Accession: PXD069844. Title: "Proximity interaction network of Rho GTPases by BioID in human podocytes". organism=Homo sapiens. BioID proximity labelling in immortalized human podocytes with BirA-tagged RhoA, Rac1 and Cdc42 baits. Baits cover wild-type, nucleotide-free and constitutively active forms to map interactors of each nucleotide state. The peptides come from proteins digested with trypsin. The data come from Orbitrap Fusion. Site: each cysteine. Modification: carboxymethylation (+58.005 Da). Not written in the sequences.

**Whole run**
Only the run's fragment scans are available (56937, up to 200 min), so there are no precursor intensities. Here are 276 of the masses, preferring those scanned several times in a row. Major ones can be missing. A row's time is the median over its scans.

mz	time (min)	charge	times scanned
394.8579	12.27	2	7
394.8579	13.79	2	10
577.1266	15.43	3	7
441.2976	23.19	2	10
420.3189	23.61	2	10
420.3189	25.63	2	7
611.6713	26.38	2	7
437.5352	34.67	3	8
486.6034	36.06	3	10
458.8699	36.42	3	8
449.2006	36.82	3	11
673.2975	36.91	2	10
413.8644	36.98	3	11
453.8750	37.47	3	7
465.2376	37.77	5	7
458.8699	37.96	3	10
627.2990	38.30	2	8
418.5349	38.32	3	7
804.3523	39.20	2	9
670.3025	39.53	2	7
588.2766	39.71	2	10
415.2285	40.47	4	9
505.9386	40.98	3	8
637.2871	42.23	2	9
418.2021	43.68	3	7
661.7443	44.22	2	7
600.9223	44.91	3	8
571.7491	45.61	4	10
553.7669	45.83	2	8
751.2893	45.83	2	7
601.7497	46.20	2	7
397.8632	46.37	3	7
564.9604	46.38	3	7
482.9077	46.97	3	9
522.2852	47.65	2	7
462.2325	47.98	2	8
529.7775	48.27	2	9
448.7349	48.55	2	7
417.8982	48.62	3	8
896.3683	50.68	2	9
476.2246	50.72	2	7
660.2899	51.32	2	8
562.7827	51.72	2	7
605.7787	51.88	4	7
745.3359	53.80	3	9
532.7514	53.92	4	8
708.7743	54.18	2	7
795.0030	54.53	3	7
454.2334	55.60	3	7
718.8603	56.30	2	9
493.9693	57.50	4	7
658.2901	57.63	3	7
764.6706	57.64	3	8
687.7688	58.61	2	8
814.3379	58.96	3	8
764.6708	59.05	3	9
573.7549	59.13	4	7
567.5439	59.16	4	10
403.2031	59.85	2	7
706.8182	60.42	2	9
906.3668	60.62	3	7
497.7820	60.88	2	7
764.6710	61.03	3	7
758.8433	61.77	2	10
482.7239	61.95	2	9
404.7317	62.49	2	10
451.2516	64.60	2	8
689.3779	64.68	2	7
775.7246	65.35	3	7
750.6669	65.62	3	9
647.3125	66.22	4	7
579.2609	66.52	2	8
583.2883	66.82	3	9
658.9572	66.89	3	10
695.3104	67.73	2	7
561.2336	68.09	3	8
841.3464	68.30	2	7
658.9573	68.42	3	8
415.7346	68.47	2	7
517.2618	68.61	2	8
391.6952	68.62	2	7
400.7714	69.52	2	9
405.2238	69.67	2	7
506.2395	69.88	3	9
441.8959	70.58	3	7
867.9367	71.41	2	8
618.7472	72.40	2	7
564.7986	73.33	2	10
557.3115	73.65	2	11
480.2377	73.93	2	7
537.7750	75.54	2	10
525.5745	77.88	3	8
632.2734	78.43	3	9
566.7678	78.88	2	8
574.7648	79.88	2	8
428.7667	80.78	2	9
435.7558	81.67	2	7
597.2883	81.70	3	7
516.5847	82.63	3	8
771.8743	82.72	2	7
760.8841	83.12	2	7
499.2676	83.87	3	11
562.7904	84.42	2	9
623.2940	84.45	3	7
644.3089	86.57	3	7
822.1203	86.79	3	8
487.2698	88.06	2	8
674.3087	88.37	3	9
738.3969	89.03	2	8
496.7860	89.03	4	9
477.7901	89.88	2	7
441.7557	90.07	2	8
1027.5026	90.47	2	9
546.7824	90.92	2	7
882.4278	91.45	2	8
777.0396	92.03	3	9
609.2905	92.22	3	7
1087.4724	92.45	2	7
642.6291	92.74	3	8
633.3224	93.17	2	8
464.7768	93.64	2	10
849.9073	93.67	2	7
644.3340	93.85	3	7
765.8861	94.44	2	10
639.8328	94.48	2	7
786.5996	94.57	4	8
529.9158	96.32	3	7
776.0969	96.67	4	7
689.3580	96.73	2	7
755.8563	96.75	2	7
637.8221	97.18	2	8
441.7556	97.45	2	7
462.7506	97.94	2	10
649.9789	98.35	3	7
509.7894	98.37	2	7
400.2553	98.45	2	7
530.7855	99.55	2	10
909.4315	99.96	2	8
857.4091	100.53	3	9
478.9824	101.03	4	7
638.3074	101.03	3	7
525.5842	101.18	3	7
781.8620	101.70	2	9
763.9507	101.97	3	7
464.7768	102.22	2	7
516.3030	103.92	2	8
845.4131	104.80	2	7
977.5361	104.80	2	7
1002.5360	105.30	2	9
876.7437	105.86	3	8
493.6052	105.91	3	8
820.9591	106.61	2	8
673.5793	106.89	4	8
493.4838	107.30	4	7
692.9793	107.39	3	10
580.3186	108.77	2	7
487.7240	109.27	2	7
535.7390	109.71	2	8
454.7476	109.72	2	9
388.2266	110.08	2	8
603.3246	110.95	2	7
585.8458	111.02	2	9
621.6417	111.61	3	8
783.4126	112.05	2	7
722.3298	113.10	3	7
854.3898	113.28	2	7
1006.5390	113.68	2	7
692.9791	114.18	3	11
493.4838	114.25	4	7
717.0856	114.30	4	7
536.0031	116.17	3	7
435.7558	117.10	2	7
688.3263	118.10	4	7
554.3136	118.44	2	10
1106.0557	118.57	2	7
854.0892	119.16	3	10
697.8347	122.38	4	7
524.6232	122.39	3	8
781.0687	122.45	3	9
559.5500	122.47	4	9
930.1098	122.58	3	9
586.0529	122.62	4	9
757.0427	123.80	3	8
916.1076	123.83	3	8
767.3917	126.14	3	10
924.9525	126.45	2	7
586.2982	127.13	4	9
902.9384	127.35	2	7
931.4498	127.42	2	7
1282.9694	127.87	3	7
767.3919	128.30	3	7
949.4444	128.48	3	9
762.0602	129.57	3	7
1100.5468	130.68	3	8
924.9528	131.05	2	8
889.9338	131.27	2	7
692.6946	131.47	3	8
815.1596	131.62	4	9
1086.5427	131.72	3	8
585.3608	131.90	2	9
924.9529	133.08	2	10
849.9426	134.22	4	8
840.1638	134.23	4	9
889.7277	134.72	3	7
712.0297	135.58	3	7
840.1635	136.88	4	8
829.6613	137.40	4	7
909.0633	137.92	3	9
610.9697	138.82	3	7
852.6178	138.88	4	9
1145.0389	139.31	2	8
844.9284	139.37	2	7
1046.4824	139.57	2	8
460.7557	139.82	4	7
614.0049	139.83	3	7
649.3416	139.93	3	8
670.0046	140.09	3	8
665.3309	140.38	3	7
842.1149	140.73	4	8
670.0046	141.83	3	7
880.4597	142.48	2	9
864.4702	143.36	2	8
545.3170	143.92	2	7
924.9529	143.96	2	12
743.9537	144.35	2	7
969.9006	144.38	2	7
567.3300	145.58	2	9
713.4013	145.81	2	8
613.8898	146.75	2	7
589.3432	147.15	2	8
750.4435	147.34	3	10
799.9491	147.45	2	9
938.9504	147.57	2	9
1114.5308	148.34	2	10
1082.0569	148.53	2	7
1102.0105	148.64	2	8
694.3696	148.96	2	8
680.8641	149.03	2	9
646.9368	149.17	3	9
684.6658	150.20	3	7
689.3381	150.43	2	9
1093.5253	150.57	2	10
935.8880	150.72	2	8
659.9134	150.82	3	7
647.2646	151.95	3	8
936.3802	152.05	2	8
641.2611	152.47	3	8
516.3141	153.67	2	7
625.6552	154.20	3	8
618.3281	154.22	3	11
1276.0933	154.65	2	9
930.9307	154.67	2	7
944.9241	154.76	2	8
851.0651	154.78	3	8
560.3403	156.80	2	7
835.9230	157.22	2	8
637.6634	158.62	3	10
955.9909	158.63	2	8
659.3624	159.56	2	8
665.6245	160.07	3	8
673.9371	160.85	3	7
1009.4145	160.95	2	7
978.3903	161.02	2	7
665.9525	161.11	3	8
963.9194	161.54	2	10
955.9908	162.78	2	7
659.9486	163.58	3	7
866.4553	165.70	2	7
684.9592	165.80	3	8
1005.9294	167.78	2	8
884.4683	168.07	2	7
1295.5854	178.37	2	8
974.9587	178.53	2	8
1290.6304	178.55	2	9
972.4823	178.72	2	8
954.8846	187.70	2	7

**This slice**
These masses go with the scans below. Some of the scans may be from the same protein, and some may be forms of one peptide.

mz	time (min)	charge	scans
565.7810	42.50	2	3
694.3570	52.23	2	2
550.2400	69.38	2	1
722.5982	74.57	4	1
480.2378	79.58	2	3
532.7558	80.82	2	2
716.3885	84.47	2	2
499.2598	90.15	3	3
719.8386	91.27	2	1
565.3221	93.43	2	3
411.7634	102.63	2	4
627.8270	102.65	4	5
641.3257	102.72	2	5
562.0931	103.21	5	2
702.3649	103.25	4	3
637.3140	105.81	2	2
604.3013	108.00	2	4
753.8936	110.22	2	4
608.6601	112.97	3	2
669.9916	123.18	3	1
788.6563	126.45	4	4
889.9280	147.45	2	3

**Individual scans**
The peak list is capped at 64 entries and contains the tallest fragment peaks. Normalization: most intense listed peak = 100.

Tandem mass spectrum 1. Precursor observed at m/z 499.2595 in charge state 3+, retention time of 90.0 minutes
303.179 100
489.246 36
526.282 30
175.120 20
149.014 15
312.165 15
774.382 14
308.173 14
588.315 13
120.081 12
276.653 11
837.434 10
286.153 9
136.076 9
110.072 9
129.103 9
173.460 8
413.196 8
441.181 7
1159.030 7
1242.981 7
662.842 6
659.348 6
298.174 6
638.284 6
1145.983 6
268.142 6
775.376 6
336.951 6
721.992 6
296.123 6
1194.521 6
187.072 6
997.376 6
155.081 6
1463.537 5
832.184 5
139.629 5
Interpretation: LGHFAPVDAVADQR
Estimated confidence: 0.99
What each peak is: [(175.120, "y1"), (303.179, "y2"), (489.246, "y4"), (588.315, "y5"), (659.348, "y6"), (774.382, "y7"), (308.173, "b3"), (526.282, "b5"), (312.165, "b6^2"), (837.434, "b8"), (286.153, "y2-NH3"), (187.072, "internal DA"), (413.196, "internal GHFA"), (110.072, "imm H"), (120.081, "imm F")]

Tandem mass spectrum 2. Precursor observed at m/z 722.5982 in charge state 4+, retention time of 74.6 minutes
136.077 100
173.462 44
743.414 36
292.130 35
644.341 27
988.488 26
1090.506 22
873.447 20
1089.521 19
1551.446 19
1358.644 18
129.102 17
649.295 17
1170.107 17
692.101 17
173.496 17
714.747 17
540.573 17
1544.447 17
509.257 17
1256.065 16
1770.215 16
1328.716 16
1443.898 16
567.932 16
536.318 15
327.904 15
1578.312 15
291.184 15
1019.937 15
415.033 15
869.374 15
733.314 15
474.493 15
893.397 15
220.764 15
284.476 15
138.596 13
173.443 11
Interpretation: KQATTNVYQVQTGSEYTDTSNHSSLK
Estimated confidence: 0.60
What each peak is: [(873.447, "y8"), (988.488, "y9"), (1089.521, "y10"), (644.341, "b6"), (743.414, "b7"), (129.102, "y1-H2O"), (869.374, "y16-NH3^2"), (509.257, "b9-NH3^2"), (136.077, "imm Y")]

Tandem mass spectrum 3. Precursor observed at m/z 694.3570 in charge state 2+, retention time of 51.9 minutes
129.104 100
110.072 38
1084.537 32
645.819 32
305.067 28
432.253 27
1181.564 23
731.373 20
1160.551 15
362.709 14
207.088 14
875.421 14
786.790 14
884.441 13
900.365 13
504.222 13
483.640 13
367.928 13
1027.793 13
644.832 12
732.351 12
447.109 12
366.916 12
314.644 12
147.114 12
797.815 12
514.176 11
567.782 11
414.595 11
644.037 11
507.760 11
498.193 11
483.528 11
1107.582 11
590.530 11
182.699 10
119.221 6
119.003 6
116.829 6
Interpretation: KEDIAVNGEVEGK
Estimated confidence: 0.70
What each peak is: [(147.114, "y1"), (432.253, "y4"), (732.351, "y7"), (129.104, "y1-H2O"), (884.441, "y9-H2O")]

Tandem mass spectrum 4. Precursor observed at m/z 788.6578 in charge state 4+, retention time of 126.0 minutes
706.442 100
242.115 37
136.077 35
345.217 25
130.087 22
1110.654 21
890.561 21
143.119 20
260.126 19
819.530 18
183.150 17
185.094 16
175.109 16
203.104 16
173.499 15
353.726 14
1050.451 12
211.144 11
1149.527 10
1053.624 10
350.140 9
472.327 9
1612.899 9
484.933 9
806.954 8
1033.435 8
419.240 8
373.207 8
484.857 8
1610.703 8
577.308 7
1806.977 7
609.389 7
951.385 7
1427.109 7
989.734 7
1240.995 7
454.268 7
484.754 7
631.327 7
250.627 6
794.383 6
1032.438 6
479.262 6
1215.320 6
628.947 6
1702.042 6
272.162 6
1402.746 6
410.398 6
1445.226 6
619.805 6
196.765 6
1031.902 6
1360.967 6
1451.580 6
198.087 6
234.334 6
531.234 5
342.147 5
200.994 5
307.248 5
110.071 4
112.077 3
Interpretation: unassigned

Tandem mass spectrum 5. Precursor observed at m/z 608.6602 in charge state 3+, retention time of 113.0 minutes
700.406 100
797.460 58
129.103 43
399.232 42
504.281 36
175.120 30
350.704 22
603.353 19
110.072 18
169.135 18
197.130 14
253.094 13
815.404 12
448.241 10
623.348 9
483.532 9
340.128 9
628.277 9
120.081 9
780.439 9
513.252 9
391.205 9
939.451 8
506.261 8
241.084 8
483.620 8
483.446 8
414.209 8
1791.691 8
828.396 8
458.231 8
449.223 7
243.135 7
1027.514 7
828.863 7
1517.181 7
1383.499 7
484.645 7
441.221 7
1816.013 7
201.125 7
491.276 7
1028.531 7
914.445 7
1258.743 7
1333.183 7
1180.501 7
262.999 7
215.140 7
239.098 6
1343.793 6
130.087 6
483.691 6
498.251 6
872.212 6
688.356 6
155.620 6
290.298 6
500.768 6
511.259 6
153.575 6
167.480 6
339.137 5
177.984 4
Interpretation: AKDFIHDSLPPVLTDR
Estimated confidence: 0.90
What each peak is: [(175.120, "y1"), (504.281, "y4"), (603.353, "y5"), (700.406, "y6"), (350.704, "y6^2"), (797.460, "y7"), (399.232, "y7^2"), (414.209, "b7^2"), (914.445, "b8"), (1027.514, "b9"), (780.439, "y7-NH3"), (169.135, "internal PV-CO"), (197.130, "internal PV"), (201.125, "internal SL"), (215.140, "internal LT"), (253.094, "internal HD"), (340.128, "internal HDS"), (513.252, "internal DFIH"), (623.348, "internal PPVLTD"), (110.072, "imm H"), (120.081, "imm F")]

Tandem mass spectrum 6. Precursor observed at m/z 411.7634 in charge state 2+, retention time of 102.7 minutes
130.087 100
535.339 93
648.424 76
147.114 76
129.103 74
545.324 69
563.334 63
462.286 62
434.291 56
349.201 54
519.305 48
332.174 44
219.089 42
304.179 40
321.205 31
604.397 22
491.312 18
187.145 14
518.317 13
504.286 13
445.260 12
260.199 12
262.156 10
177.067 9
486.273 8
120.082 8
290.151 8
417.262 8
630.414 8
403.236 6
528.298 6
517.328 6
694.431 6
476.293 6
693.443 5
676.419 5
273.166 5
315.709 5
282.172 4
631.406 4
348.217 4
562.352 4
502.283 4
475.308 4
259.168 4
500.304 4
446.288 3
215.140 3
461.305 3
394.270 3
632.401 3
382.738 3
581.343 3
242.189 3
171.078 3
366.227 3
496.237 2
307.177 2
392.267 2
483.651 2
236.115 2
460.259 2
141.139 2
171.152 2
Interpretation: KIHPSLK
Estimated confidence: 0.90
What each peak is: [(147.114, "y1"), (260.199, "y2"), (581.343, "y5"), (694.431, "y6"), (242.189, "b2"), (563.334, "b5"), (282.172, "b5^2"), (676.419, "b6"), (129.103, "y1-H2O"), (130.087, "y1-NH3"), (545.324, "b5-H2O"), (273.166, "b5-H2O^2"), (535.339, "a5"), (648.424, "a6")]

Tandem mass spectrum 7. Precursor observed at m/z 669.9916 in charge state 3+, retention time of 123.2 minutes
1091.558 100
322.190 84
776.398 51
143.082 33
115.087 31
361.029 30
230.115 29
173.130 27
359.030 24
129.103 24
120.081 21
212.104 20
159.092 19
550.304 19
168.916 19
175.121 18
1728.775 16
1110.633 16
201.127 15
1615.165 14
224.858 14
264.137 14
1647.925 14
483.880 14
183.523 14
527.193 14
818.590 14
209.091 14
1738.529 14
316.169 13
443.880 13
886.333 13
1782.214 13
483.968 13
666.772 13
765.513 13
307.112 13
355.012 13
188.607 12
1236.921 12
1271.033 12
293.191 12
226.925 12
Interpretation: AASLGCNNKPAFPELDFR
Estimated confidence: 0.90
What each peak is: [(175.121, "y1"), (322.190, "y2"), (550.304, "y4"), (776.398, "y6"), (1091.558, "y9"), (143.082, "b2"), (230.115, "b3"), (212.104, "b3-H2O"), (115.087, "a2"), (173.130, "internal SL-CO"), (201.127, "internal SL"), (316.169, "internal PAF"), (120.081, "imm F")]

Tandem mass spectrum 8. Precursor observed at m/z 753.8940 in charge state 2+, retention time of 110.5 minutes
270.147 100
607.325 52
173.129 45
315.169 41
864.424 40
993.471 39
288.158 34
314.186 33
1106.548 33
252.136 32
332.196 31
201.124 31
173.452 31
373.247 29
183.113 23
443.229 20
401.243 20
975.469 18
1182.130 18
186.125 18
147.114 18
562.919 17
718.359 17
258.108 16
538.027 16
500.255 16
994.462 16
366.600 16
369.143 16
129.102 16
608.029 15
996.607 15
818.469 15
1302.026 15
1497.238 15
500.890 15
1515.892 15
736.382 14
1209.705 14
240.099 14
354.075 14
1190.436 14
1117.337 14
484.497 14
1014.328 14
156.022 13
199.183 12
Interpretation: ISSLLEEQFQQGK
Estimated confidence: 0.99
What each peak is: [(147.114, "y1"), (332.196, "y3"), (607.325, "y5"), (864.424, "y7"), (993.471, "y8"), (1106.548, "y9"), (201.124, "b2"), (288.158, "b3"), (401.243, "b4"), (129.102, "y1-H2O"), (186.125, "y2-H2O"), (314.186, "y3-H2O"), (315.169, "y3-NH3"), (443.229, "y4-NH3"), (718.359, "y6-NH3"), (975.469, "y8-H2O"), (183.113, "b2-H2O"), (270.147, "b3-H2O"), (173.129, "a2"), (373.247, "a4")]

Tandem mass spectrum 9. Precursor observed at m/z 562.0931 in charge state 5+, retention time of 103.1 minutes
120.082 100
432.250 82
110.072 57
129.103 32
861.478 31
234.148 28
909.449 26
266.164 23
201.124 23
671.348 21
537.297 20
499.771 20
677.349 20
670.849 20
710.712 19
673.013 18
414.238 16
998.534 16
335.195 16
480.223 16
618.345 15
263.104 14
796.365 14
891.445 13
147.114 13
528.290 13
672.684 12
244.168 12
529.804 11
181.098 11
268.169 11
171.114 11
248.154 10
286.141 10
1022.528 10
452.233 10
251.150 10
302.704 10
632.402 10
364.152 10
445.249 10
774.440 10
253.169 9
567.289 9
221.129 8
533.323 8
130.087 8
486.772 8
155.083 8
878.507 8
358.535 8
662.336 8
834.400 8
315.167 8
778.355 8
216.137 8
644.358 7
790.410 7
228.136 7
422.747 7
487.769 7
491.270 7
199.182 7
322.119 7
Interpretation: HKPGIVQETTFDLGGDIHSGTALPTSK
Estimated confidence: 0.90
What each peak is: [(147.114, "y1"), (234.148, "y2"), (335.195, "y3"), (432.250, "y4"), (774.440, "y8"), (861.478, "y9"), (998.534, "y10"), (499.771, "y10^2"), (670.849, "y14^2"), (266.164, "b2"), (533.323, "b5"), (445.249, "b8^2"), (677.349, "b12^2"), (129.103, "y1-H2O"), (130.087, "y1-NH3"), (216.137, "y2-H2O"), (414.238, "y4-H2O"), (662.336, "y14-NH3^2"), (248.154, "b2-H2O"), (486.772, "b9-H2O^2"), (537.297, "b10-H2O^2"), (155.083, "internal PG"), (171.114, "internal GI"), (228.136, "internal VQ"), (251.150, "internal IH"), (263.104, "internal FD"), (268.169, "internal PGI"), (286.141, "internal DLG"), (364.152, "internal TFD"), (110.072, "imm H"), (120.082, "imm F"), (671.348, "y14^2 M+1")]

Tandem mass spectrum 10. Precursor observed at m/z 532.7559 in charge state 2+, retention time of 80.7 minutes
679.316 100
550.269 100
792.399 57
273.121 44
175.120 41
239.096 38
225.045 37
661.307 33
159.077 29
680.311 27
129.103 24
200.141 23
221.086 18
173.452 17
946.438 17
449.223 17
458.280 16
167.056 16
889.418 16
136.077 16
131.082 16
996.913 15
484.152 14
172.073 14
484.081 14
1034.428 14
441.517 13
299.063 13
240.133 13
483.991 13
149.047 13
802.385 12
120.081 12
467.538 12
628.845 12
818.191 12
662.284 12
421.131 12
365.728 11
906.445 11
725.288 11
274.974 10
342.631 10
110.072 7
Interpretation: TGNLETCLR
Estimated confidence: 0.99
What each peak is: [(175.120, "y1"), (449.223, "y3"), (550.269, "y4"), (679.316, "y5"), (792.399, "y6"), (906.445, "y7"), (159.077, "b2"), (273.121, "b3"), (661.307, "y5-H2O"), (662.284, "y5-NH3"), (889.418, "y7-NH3"), (946.438, "y8-NH3"), (131.082, "a2"), (172.073, "internal GN")]

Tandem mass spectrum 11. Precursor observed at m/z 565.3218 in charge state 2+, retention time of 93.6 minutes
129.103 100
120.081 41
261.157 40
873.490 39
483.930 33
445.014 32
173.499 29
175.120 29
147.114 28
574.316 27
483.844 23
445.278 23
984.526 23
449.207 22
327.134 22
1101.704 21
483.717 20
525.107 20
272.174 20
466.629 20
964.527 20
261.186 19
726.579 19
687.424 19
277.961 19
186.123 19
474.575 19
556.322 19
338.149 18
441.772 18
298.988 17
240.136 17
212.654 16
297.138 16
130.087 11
Interpretation: KQWLEALGGK
Estimated confidence: 0.99
What each peak is: [(147.114, "y1"), (261.157, "y3"), (445.278, "y5"), (574.316, "y6"), (873.490, "y8"), (556.322, "b4"), (129.103, "y1-H2O"), (130.087, "y1-NH3"), (186.123, "y2-H2O"), (984.526, "y9-NH3"), (240.136, "b2-NH3")]

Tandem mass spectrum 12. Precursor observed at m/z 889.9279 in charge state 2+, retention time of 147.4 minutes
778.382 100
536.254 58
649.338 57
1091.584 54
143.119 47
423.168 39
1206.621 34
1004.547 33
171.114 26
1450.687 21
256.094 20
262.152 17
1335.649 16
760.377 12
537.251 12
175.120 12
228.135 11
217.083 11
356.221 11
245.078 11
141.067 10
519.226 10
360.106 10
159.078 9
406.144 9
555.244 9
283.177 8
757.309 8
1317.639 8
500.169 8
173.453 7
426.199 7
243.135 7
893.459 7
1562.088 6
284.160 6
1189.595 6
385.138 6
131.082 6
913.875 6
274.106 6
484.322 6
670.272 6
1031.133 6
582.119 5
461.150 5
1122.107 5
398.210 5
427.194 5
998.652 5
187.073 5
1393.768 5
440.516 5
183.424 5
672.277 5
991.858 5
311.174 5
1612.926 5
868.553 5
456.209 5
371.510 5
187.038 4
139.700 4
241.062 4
Interpretation: GLGTDEDSLIEIICSR
Estimated confidence: 0.99
What each peak is: [(175.120, "y1"), (262.152, "y2"), (423.168, "y3"), (536.254, "y4"), (649.338, "y5"), (778.382, "y6"), (1004.547, "y8"), (1091.584, "y9"), (1206.621, "y10"), (1335.649, "y11"), (1450.687, "y12"), (171.114, "b2"), (228.135, "b3"), (406.144, "y3-NH3"), (519.226, "y4-NH3"), (760.377, "y6-H2O"), (1189.595, "y10-NH3"), (1317.639, "y11-H2O"), (311.174, "b4-H2O"), (426.199, "b5-H2O"), (555.244, "b6-H2O"), (670.272, "b7-H2O"), (757.309, "b8-H2O"), (143.119, "a2"), (131.082, "internal GT-CO"), (141.067, "internal GT-H2O"), (159.078, "internal GT"), (217.083, "internal TD"), (243.135, "internal IE"), (245.078, "internal DE"), (256.094, "internal GTD-H2O"), (274.106, "internal GTD"), (356.221, "internal LIE"), (360.106, "internal DED")]

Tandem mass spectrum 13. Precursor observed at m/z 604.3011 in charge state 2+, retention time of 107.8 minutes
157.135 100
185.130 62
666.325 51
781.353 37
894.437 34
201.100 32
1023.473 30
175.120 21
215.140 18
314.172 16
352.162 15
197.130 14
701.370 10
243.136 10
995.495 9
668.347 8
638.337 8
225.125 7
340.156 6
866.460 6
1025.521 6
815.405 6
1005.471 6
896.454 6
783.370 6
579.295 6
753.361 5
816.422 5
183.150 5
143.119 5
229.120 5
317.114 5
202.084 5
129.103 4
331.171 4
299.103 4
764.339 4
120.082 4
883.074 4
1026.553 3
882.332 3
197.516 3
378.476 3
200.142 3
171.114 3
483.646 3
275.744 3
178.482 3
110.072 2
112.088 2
Interpretation: no reliable match

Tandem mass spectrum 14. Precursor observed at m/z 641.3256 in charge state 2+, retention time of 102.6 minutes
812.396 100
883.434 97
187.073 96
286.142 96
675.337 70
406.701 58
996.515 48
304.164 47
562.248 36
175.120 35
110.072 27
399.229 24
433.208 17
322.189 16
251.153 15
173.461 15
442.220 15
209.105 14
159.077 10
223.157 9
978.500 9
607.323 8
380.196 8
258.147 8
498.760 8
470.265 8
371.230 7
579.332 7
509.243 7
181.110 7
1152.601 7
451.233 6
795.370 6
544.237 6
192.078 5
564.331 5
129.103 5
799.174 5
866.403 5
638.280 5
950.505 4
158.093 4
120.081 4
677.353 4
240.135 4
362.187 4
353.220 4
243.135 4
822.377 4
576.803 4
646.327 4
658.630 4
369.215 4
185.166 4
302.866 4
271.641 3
Interpretation: [Formyl]-TGVLAHLEEER
Estimated confidence: 0.85
What each peak is: [(175.120, "y1"), (304.164, "y2"), (433.208, "y3"), (562.248, "y4"), (675.337, "y5"), (812.396, "y6"), (406.701, "y6^2"), (883.434, "y7"), (442.220, "y7^2"), (996.515, "y8"), (498.760, "y8^2"), (1152.601, "y10"), (576.803, "y10^2"), (187.073, "b2"), (286.142, "b3"), (399.229, "b4"), (470.265, "b5"), (607.323, "b6"), (978.500, "b9"), (158.093, "y1-NH3"), (544.237, "y4-H2O"), (795.370, "y6-NH3"), (866.403, "y7-NH3"), (159.077, "a2"), (258.147, "a3"), (371.230, "a4"), (579.332, "a6"), (950.505, "a9"), (181.110, "internal AH-CO"), (209.105, "internal AH"), (223.157, "internal HL-CO"), (243.135, "internal LE"), (251.153, "internal HL"), (322.189, "internal LAH"), (362.187, "internal HLE-H2O"), (380.196, "internal HLE"), (451.233, "internal AHLE"), (509.243, "internal HLEE"), (110.072, "imm H")]

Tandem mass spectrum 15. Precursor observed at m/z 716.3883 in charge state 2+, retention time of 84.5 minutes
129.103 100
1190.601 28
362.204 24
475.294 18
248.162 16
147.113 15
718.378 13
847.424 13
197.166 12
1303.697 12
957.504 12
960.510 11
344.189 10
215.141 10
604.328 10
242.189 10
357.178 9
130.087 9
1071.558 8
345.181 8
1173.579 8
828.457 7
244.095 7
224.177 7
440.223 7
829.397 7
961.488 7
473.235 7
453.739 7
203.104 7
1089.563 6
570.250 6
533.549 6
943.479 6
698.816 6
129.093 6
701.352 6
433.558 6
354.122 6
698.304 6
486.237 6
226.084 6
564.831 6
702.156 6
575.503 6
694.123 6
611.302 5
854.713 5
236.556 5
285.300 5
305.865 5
Interpretation: KLTELENELNTK
Estimated confidence: 0.99
What each peak is: [(147.113, "y1"), (248.162, "y2"), (362.204, "y3"), (475.294, "y4"), (604.328, "y5"), (718.378, "y6"), (847.424, "y7"), (960.510, "y8"), (1089.563, "y9"), (1190.601, "y10"), (1303.697, "y11"), (242.189, "b2"), (828.457, "b7"), (957.504, "b8"), (129.103, "y1-H2O"), (130.087, "y1-NH3"), (344.189, "y3-H2O"), (345.181, "y3-NH3"), (701.352, "y6-NH3"), (829.397, "y7-H2O"), (943.479, "y8-NH3"), (1071.558, "y9-H2O"), (1173.579, "y10-NH3"), (224.177, "b2-H2O"), (215.141, "internal LT"), (226.084, "internal EN-H2O"), (244.095, "internal EN"), (357.178, "internal LEN")]

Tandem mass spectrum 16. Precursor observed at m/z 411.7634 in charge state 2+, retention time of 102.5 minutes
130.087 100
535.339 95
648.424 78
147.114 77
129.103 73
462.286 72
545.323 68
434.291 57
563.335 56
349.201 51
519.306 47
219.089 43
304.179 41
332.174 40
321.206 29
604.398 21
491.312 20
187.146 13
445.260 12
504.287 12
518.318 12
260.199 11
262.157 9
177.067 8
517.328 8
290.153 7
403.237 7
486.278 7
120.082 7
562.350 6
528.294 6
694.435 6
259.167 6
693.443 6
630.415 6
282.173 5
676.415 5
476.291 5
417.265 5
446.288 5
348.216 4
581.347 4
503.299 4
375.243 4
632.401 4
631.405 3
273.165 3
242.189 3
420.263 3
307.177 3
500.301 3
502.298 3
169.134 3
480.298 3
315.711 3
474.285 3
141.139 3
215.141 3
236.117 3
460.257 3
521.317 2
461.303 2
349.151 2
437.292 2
The same precursor as scan 6 and at about the same time. Shared peaks include that scan's b2, b5, b5^2, b6, y1, y2, y5 and y6.
Interpretation: KIHPSLK
Estimated confidence: 0.85
What each peak is: [(147.114, "y1"), (260.199, "y2"), (581.347, "y5"), (694.435, "y6"), (242.189, "b2"), (476.291, "b4"), (563.335, "b5"), (282.173, "b5^2"), (676.415, "b6"), (129.103, "y1-H2O"), (130.087, "y1-NH3"), (545.323, "b5-H2O"), (273.165, "b5-H2O^2"), (535.339, "a5"), (648.424, "a6")]

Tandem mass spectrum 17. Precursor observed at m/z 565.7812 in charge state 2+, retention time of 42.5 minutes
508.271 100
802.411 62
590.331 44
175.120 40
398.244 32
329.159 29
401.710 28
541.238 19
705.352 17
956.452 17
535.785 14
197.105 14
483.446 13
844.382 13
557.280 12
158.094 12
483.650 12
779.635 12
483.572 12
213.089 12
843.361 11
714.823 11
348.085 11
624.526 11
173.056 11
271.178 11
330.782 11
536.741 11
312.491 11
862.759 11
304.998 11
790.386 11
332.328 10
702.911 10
Interpretation: DGRPDSGGTLR
Estimated confidence: 0.99
What each peak is: [(175.120, "y1"), (590.331, "y6"), (705.352, "y7"), (802.411, "y8"), (401.710, "y8^2"), (508.271, "y10^2"), (173.056, "b2"), (329.159, "b3"), (541.238, "b5"), (843.361, "b9"), (956.452, "b10"), (158.094, "y1-NH3"), (271.178, "y2-NH3"), (557.280, "parent-NH3^2"), (213.089, "internal PD")]

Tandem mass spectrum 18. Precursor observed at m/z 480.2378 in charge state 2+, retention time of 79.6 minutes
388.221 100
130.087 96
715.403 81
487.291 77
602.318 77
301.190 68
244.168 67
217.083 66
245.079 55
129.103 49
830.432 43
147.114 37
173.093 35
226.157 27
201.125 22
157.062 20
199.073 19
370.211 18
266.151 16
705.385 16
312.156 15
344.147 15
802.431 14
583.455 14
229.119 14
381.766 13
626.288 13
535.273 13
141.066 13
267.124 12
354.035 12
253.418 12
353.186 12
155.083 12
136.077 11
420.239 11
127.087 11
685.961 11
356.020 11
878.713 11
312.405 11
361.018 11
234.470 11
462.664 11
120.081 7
Interpretation: none found

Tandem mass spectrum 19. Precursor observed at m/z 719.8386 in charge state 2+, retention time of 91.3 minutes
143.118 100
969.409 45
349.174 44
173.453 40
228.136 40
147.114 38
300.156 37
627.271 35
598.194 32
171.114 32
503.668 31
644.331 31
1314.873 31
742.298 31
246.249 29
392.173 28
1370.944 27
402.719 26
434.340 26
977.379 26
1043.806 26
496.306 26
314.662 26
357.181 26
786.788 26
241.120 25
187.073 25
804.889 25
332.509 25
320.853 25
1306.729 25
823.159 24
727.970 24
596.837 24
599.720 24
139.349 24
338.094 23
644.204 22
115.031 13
Interpretation: AVGEIVQDYDSDK
Estimated confidence: 0.99
What each peak is: [(147.114, "y1"), (349.174, "y3"), (627.271, "y5"), (742.298, "y6"), (969.409, "y8"), (171.114, "b2"), (228.136, "b3"), (357.181, "b4"), (143.118, "a2"), (300.156, "internal GEI")]

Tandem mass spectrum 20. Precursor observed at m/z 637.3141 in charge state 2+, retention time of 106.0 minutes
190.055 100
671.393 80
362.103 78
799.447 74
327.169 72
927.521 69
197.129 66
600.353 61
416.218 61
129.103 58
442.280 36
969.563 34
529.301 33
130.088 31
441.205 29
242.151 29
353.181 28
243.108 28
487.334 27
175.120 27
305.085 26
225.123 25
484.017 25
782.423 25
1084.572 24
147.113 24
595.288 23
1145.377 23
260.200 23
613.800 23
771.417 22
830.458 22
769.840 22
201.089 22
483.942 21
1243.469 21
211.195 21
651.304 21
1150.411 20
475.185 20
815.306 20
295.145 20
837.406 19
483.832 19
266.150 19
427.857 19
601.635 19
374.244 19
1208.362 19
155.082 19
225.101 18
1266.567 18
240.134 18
Interpretation: [Acetyl]-M[Oxidation]DGLQASAGPLR
Estimated confidence: 0.99
What each peak is: [(175.120, "y1"), (442.280, "y4"), (600.353, "y6"), (671.393, "y7"), (799.447, "y8"), (969.563, "y10"), (1084.572, "y11"), (190.055, "b1"), (305.085, "b2"), (362.103, "b3"), (475.185, "b4"), (782.423, "y8-NH3")]

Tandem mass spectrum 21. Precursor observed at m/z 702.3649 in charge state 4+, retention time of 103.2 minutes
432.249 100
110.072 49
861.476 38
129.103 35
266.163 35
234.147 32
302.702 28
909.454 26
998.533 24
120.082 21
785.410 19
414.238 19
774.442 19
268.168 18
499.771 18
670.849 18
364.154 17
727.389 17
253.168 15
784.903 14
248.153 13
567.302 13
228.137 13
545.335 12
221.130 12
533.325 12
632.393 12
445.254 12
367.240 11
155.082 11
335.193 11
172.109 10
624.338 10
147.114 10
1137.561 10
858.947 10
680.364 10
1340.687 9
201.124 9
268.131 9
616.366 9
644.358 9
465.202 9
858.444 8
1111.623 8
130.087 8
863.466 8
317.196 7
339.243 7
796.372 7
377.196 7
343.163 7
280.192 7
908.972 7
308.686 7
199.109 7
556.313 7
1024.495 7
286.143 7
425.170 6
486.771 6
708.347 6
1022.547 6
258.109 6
Same neutral mass as scan 9, at another charge and at about the same time. The peaks in common include scan 9's y2, y3, y4, y8, y9, y10, y10^2 and y14^2.
Interpretation: HKPGIVQETTFDLGGDIHSGTALPTSK
Estimated confidence: 0.99
What each peak is: [(147.114, "y1"), (234.147, "y2"), (335.193, "y3"), (432.249, "y4"), (545.335, "y5"), (616.366, "y6"), (308.686, "y6^2"), (774.442, "y8"), (861.476, "y9"), (998.533, "y10"), (499.771, "y10^2"), (1111.623, "y11"), (556.313, "y11^2"), (1340.687, "y14"), (670.849, "y14^2"), (727.389, "y15^2"), (784.903, "y16^2"), (858.444, "y17^2"), (908.972, "y18^2"), (1137.561, "y22^2"), (266.163, "b2"), (533.325, "b5"), (632.393, "b6"), (445.254, "b8^2"), (129.103, "y1-H2O"), (130.087, "y1-NH3"), (414.238, "y4-H2O"), (248.153, "b2-H2O"), (486.771, "b9-H2O^2"), (155.082, "internal PG"), (199.109, "internal PT"), (228.137, "internal VQ"), (258.109, "internal QE"), (268.168, "internal PGI"), (286.143, "internal DLG"), (343.163, "internal DLGG"), (364.154, "internal TFD"), (367.240, "internal PGIV"), (465.202, "internal TTFD"), (624.338, "internal PGIVQE"), (110.072, "imm H"), (120.082, "imm F"), (785.410, "y16^2 M+1"), (858.947, "y17^2 M+1")]

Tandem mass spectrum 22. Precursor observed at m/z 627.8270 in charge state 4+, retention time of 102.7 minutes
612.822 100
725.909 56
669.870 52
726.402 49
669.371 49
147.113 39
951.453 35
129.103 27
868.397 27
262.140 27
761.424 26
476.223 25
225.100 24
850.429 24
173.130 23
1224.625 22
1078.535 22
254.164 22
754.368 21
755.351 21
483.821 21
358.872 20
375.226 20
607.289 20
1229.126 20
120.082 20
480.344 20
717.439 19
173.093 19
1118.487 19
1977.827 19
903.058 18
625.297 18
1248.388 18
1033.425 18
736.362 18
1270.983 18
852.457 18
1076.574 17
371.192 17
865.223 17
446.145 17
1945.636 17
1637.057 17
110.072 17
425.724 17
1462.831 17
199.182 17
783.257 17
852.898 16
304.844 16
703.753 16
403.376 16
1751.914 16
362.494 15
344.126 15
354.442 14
Interpretation: EALSHSFNTAIIPRPEGNAQLDK
Estimated confidence: 0.90
What each peak is: [(147.113, "y1"), (262.140, "y2"), (375.226, "y3"), (1224.625, "y11"), (612.822, "y11^2"), (669.371, "y12^2"), (725.909, "y13^2"), (761.424, "y14^2"), (625.297, "b6"), (129.103, "y1-H2O"), (607.289, "b6-H2O"), (868.397, "b8-H2O"), (173.093, "a2"), (110.072, "imm H"), (120.082, "imm F"), (669.870, "y12^2 M+1")]

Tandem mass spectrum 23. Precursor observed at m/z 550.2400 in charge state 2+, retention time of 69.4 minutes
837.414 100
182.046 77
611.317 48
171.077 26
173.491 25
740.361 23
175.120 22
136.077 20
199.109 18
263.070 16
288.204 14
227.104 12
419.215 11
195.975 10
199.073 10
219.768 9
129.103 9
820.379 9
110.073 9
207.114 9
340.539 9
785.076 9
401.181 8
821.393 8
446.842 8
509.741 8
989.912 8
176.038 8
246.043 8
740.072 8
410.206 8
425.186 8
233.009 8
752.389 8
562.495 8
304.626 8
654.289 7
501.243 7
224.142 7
Interpretation: DM[Oxidation]PETSFTR
Estimated confidence: 0.99
What each peak is: [(175.120, "y1"), (611.317, "y5"), (740.361, "y6"), (837.414, "y7"), (419.215, "y7^2"), (263.070, "b2"), (410.206, "y7-H2O^2"), (199.073, "b2-CH4SO")]

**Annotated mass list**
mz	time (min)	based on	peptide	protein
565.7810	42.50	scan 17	DGRPDSGGTLR	AFDN
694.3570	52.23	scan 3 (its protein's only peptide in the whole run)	KEDIAVNGEVEGK (uncertain)	NEFM, if the peptide is right (rests on one peptide)
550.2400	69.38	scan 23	DM[Oxidation]PETSFTR	AFDN
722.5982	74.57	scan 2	KQATTNVYQVQTGSEYTDTSNHSSLK (uncertain)	GIT2, if the peptide is right
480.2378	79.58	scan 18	unassigned	-
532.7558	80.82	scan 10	TGNLETCLR	GIT2 (or a close relative)
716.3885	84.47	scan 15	KLTELENELNTK	AFDN
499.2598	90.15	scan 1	LGHFAPVDAVADQR	RIOX1
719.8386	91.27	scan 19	AVGEIVQDYDSDK	CPNE8
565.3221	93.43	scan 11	KQWLEALGGK	ARHGAP10
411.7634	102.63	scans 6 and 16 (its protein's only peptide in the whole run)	KIHPSLK	SOS2 (rests on one peptide)
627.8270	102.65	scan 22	EALSHSFNTAIIPRPEGNAQLDK	ARHGAP10
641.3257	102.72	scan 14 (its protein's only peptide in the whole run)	[Formyl]-TGVLAHLEEER	MYH11 (rests on one peptide)
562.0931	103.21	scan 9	HKPGIVQETTFDLGGDIHSGTALPTSK	AFDN
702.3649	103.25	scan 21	HKPGIVQETTFDLGGDIHSGTALPTSK	AFDN
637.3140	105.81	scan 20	[Acetyl]-M[Oxidation]DGLQASAGPLR	RIOX1
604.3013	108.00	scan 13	unassigned	-
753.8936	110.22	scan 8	ISSLLEEQFQQGK	RPS8
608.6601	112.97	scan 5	AKDFIHDSLPPVLTDR	RIOX1
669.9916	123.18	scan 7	AASLGCNNKPAFPELDFR	MB21D2
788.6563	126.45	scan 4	unassigned	-
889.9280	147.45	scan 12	GLGTDEDSLIEIICSR	ANXA2 (or a close relative)

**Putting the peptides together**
- Scans 1, 5 and 20: 3 peptides of Ribosomal oxygenase 1 (RIOX1, Q9H6W3). These scans cover residues 1-12 and 488-517 of its 641 residues.
- Scans 9, 15, 17, 21 and 23: 4 peptides of Afadin (AFDN, P55196). These scans cover residues 205-213, 241-251, 524-550 and 1813-1824 of its 1824 residues.
- Scans 11 and 22: 2 peptides of Rho GTPase-activating protein 10 (ARHGAP10, A1A4S6). These scans cover residues 361-393 of its 786 residues.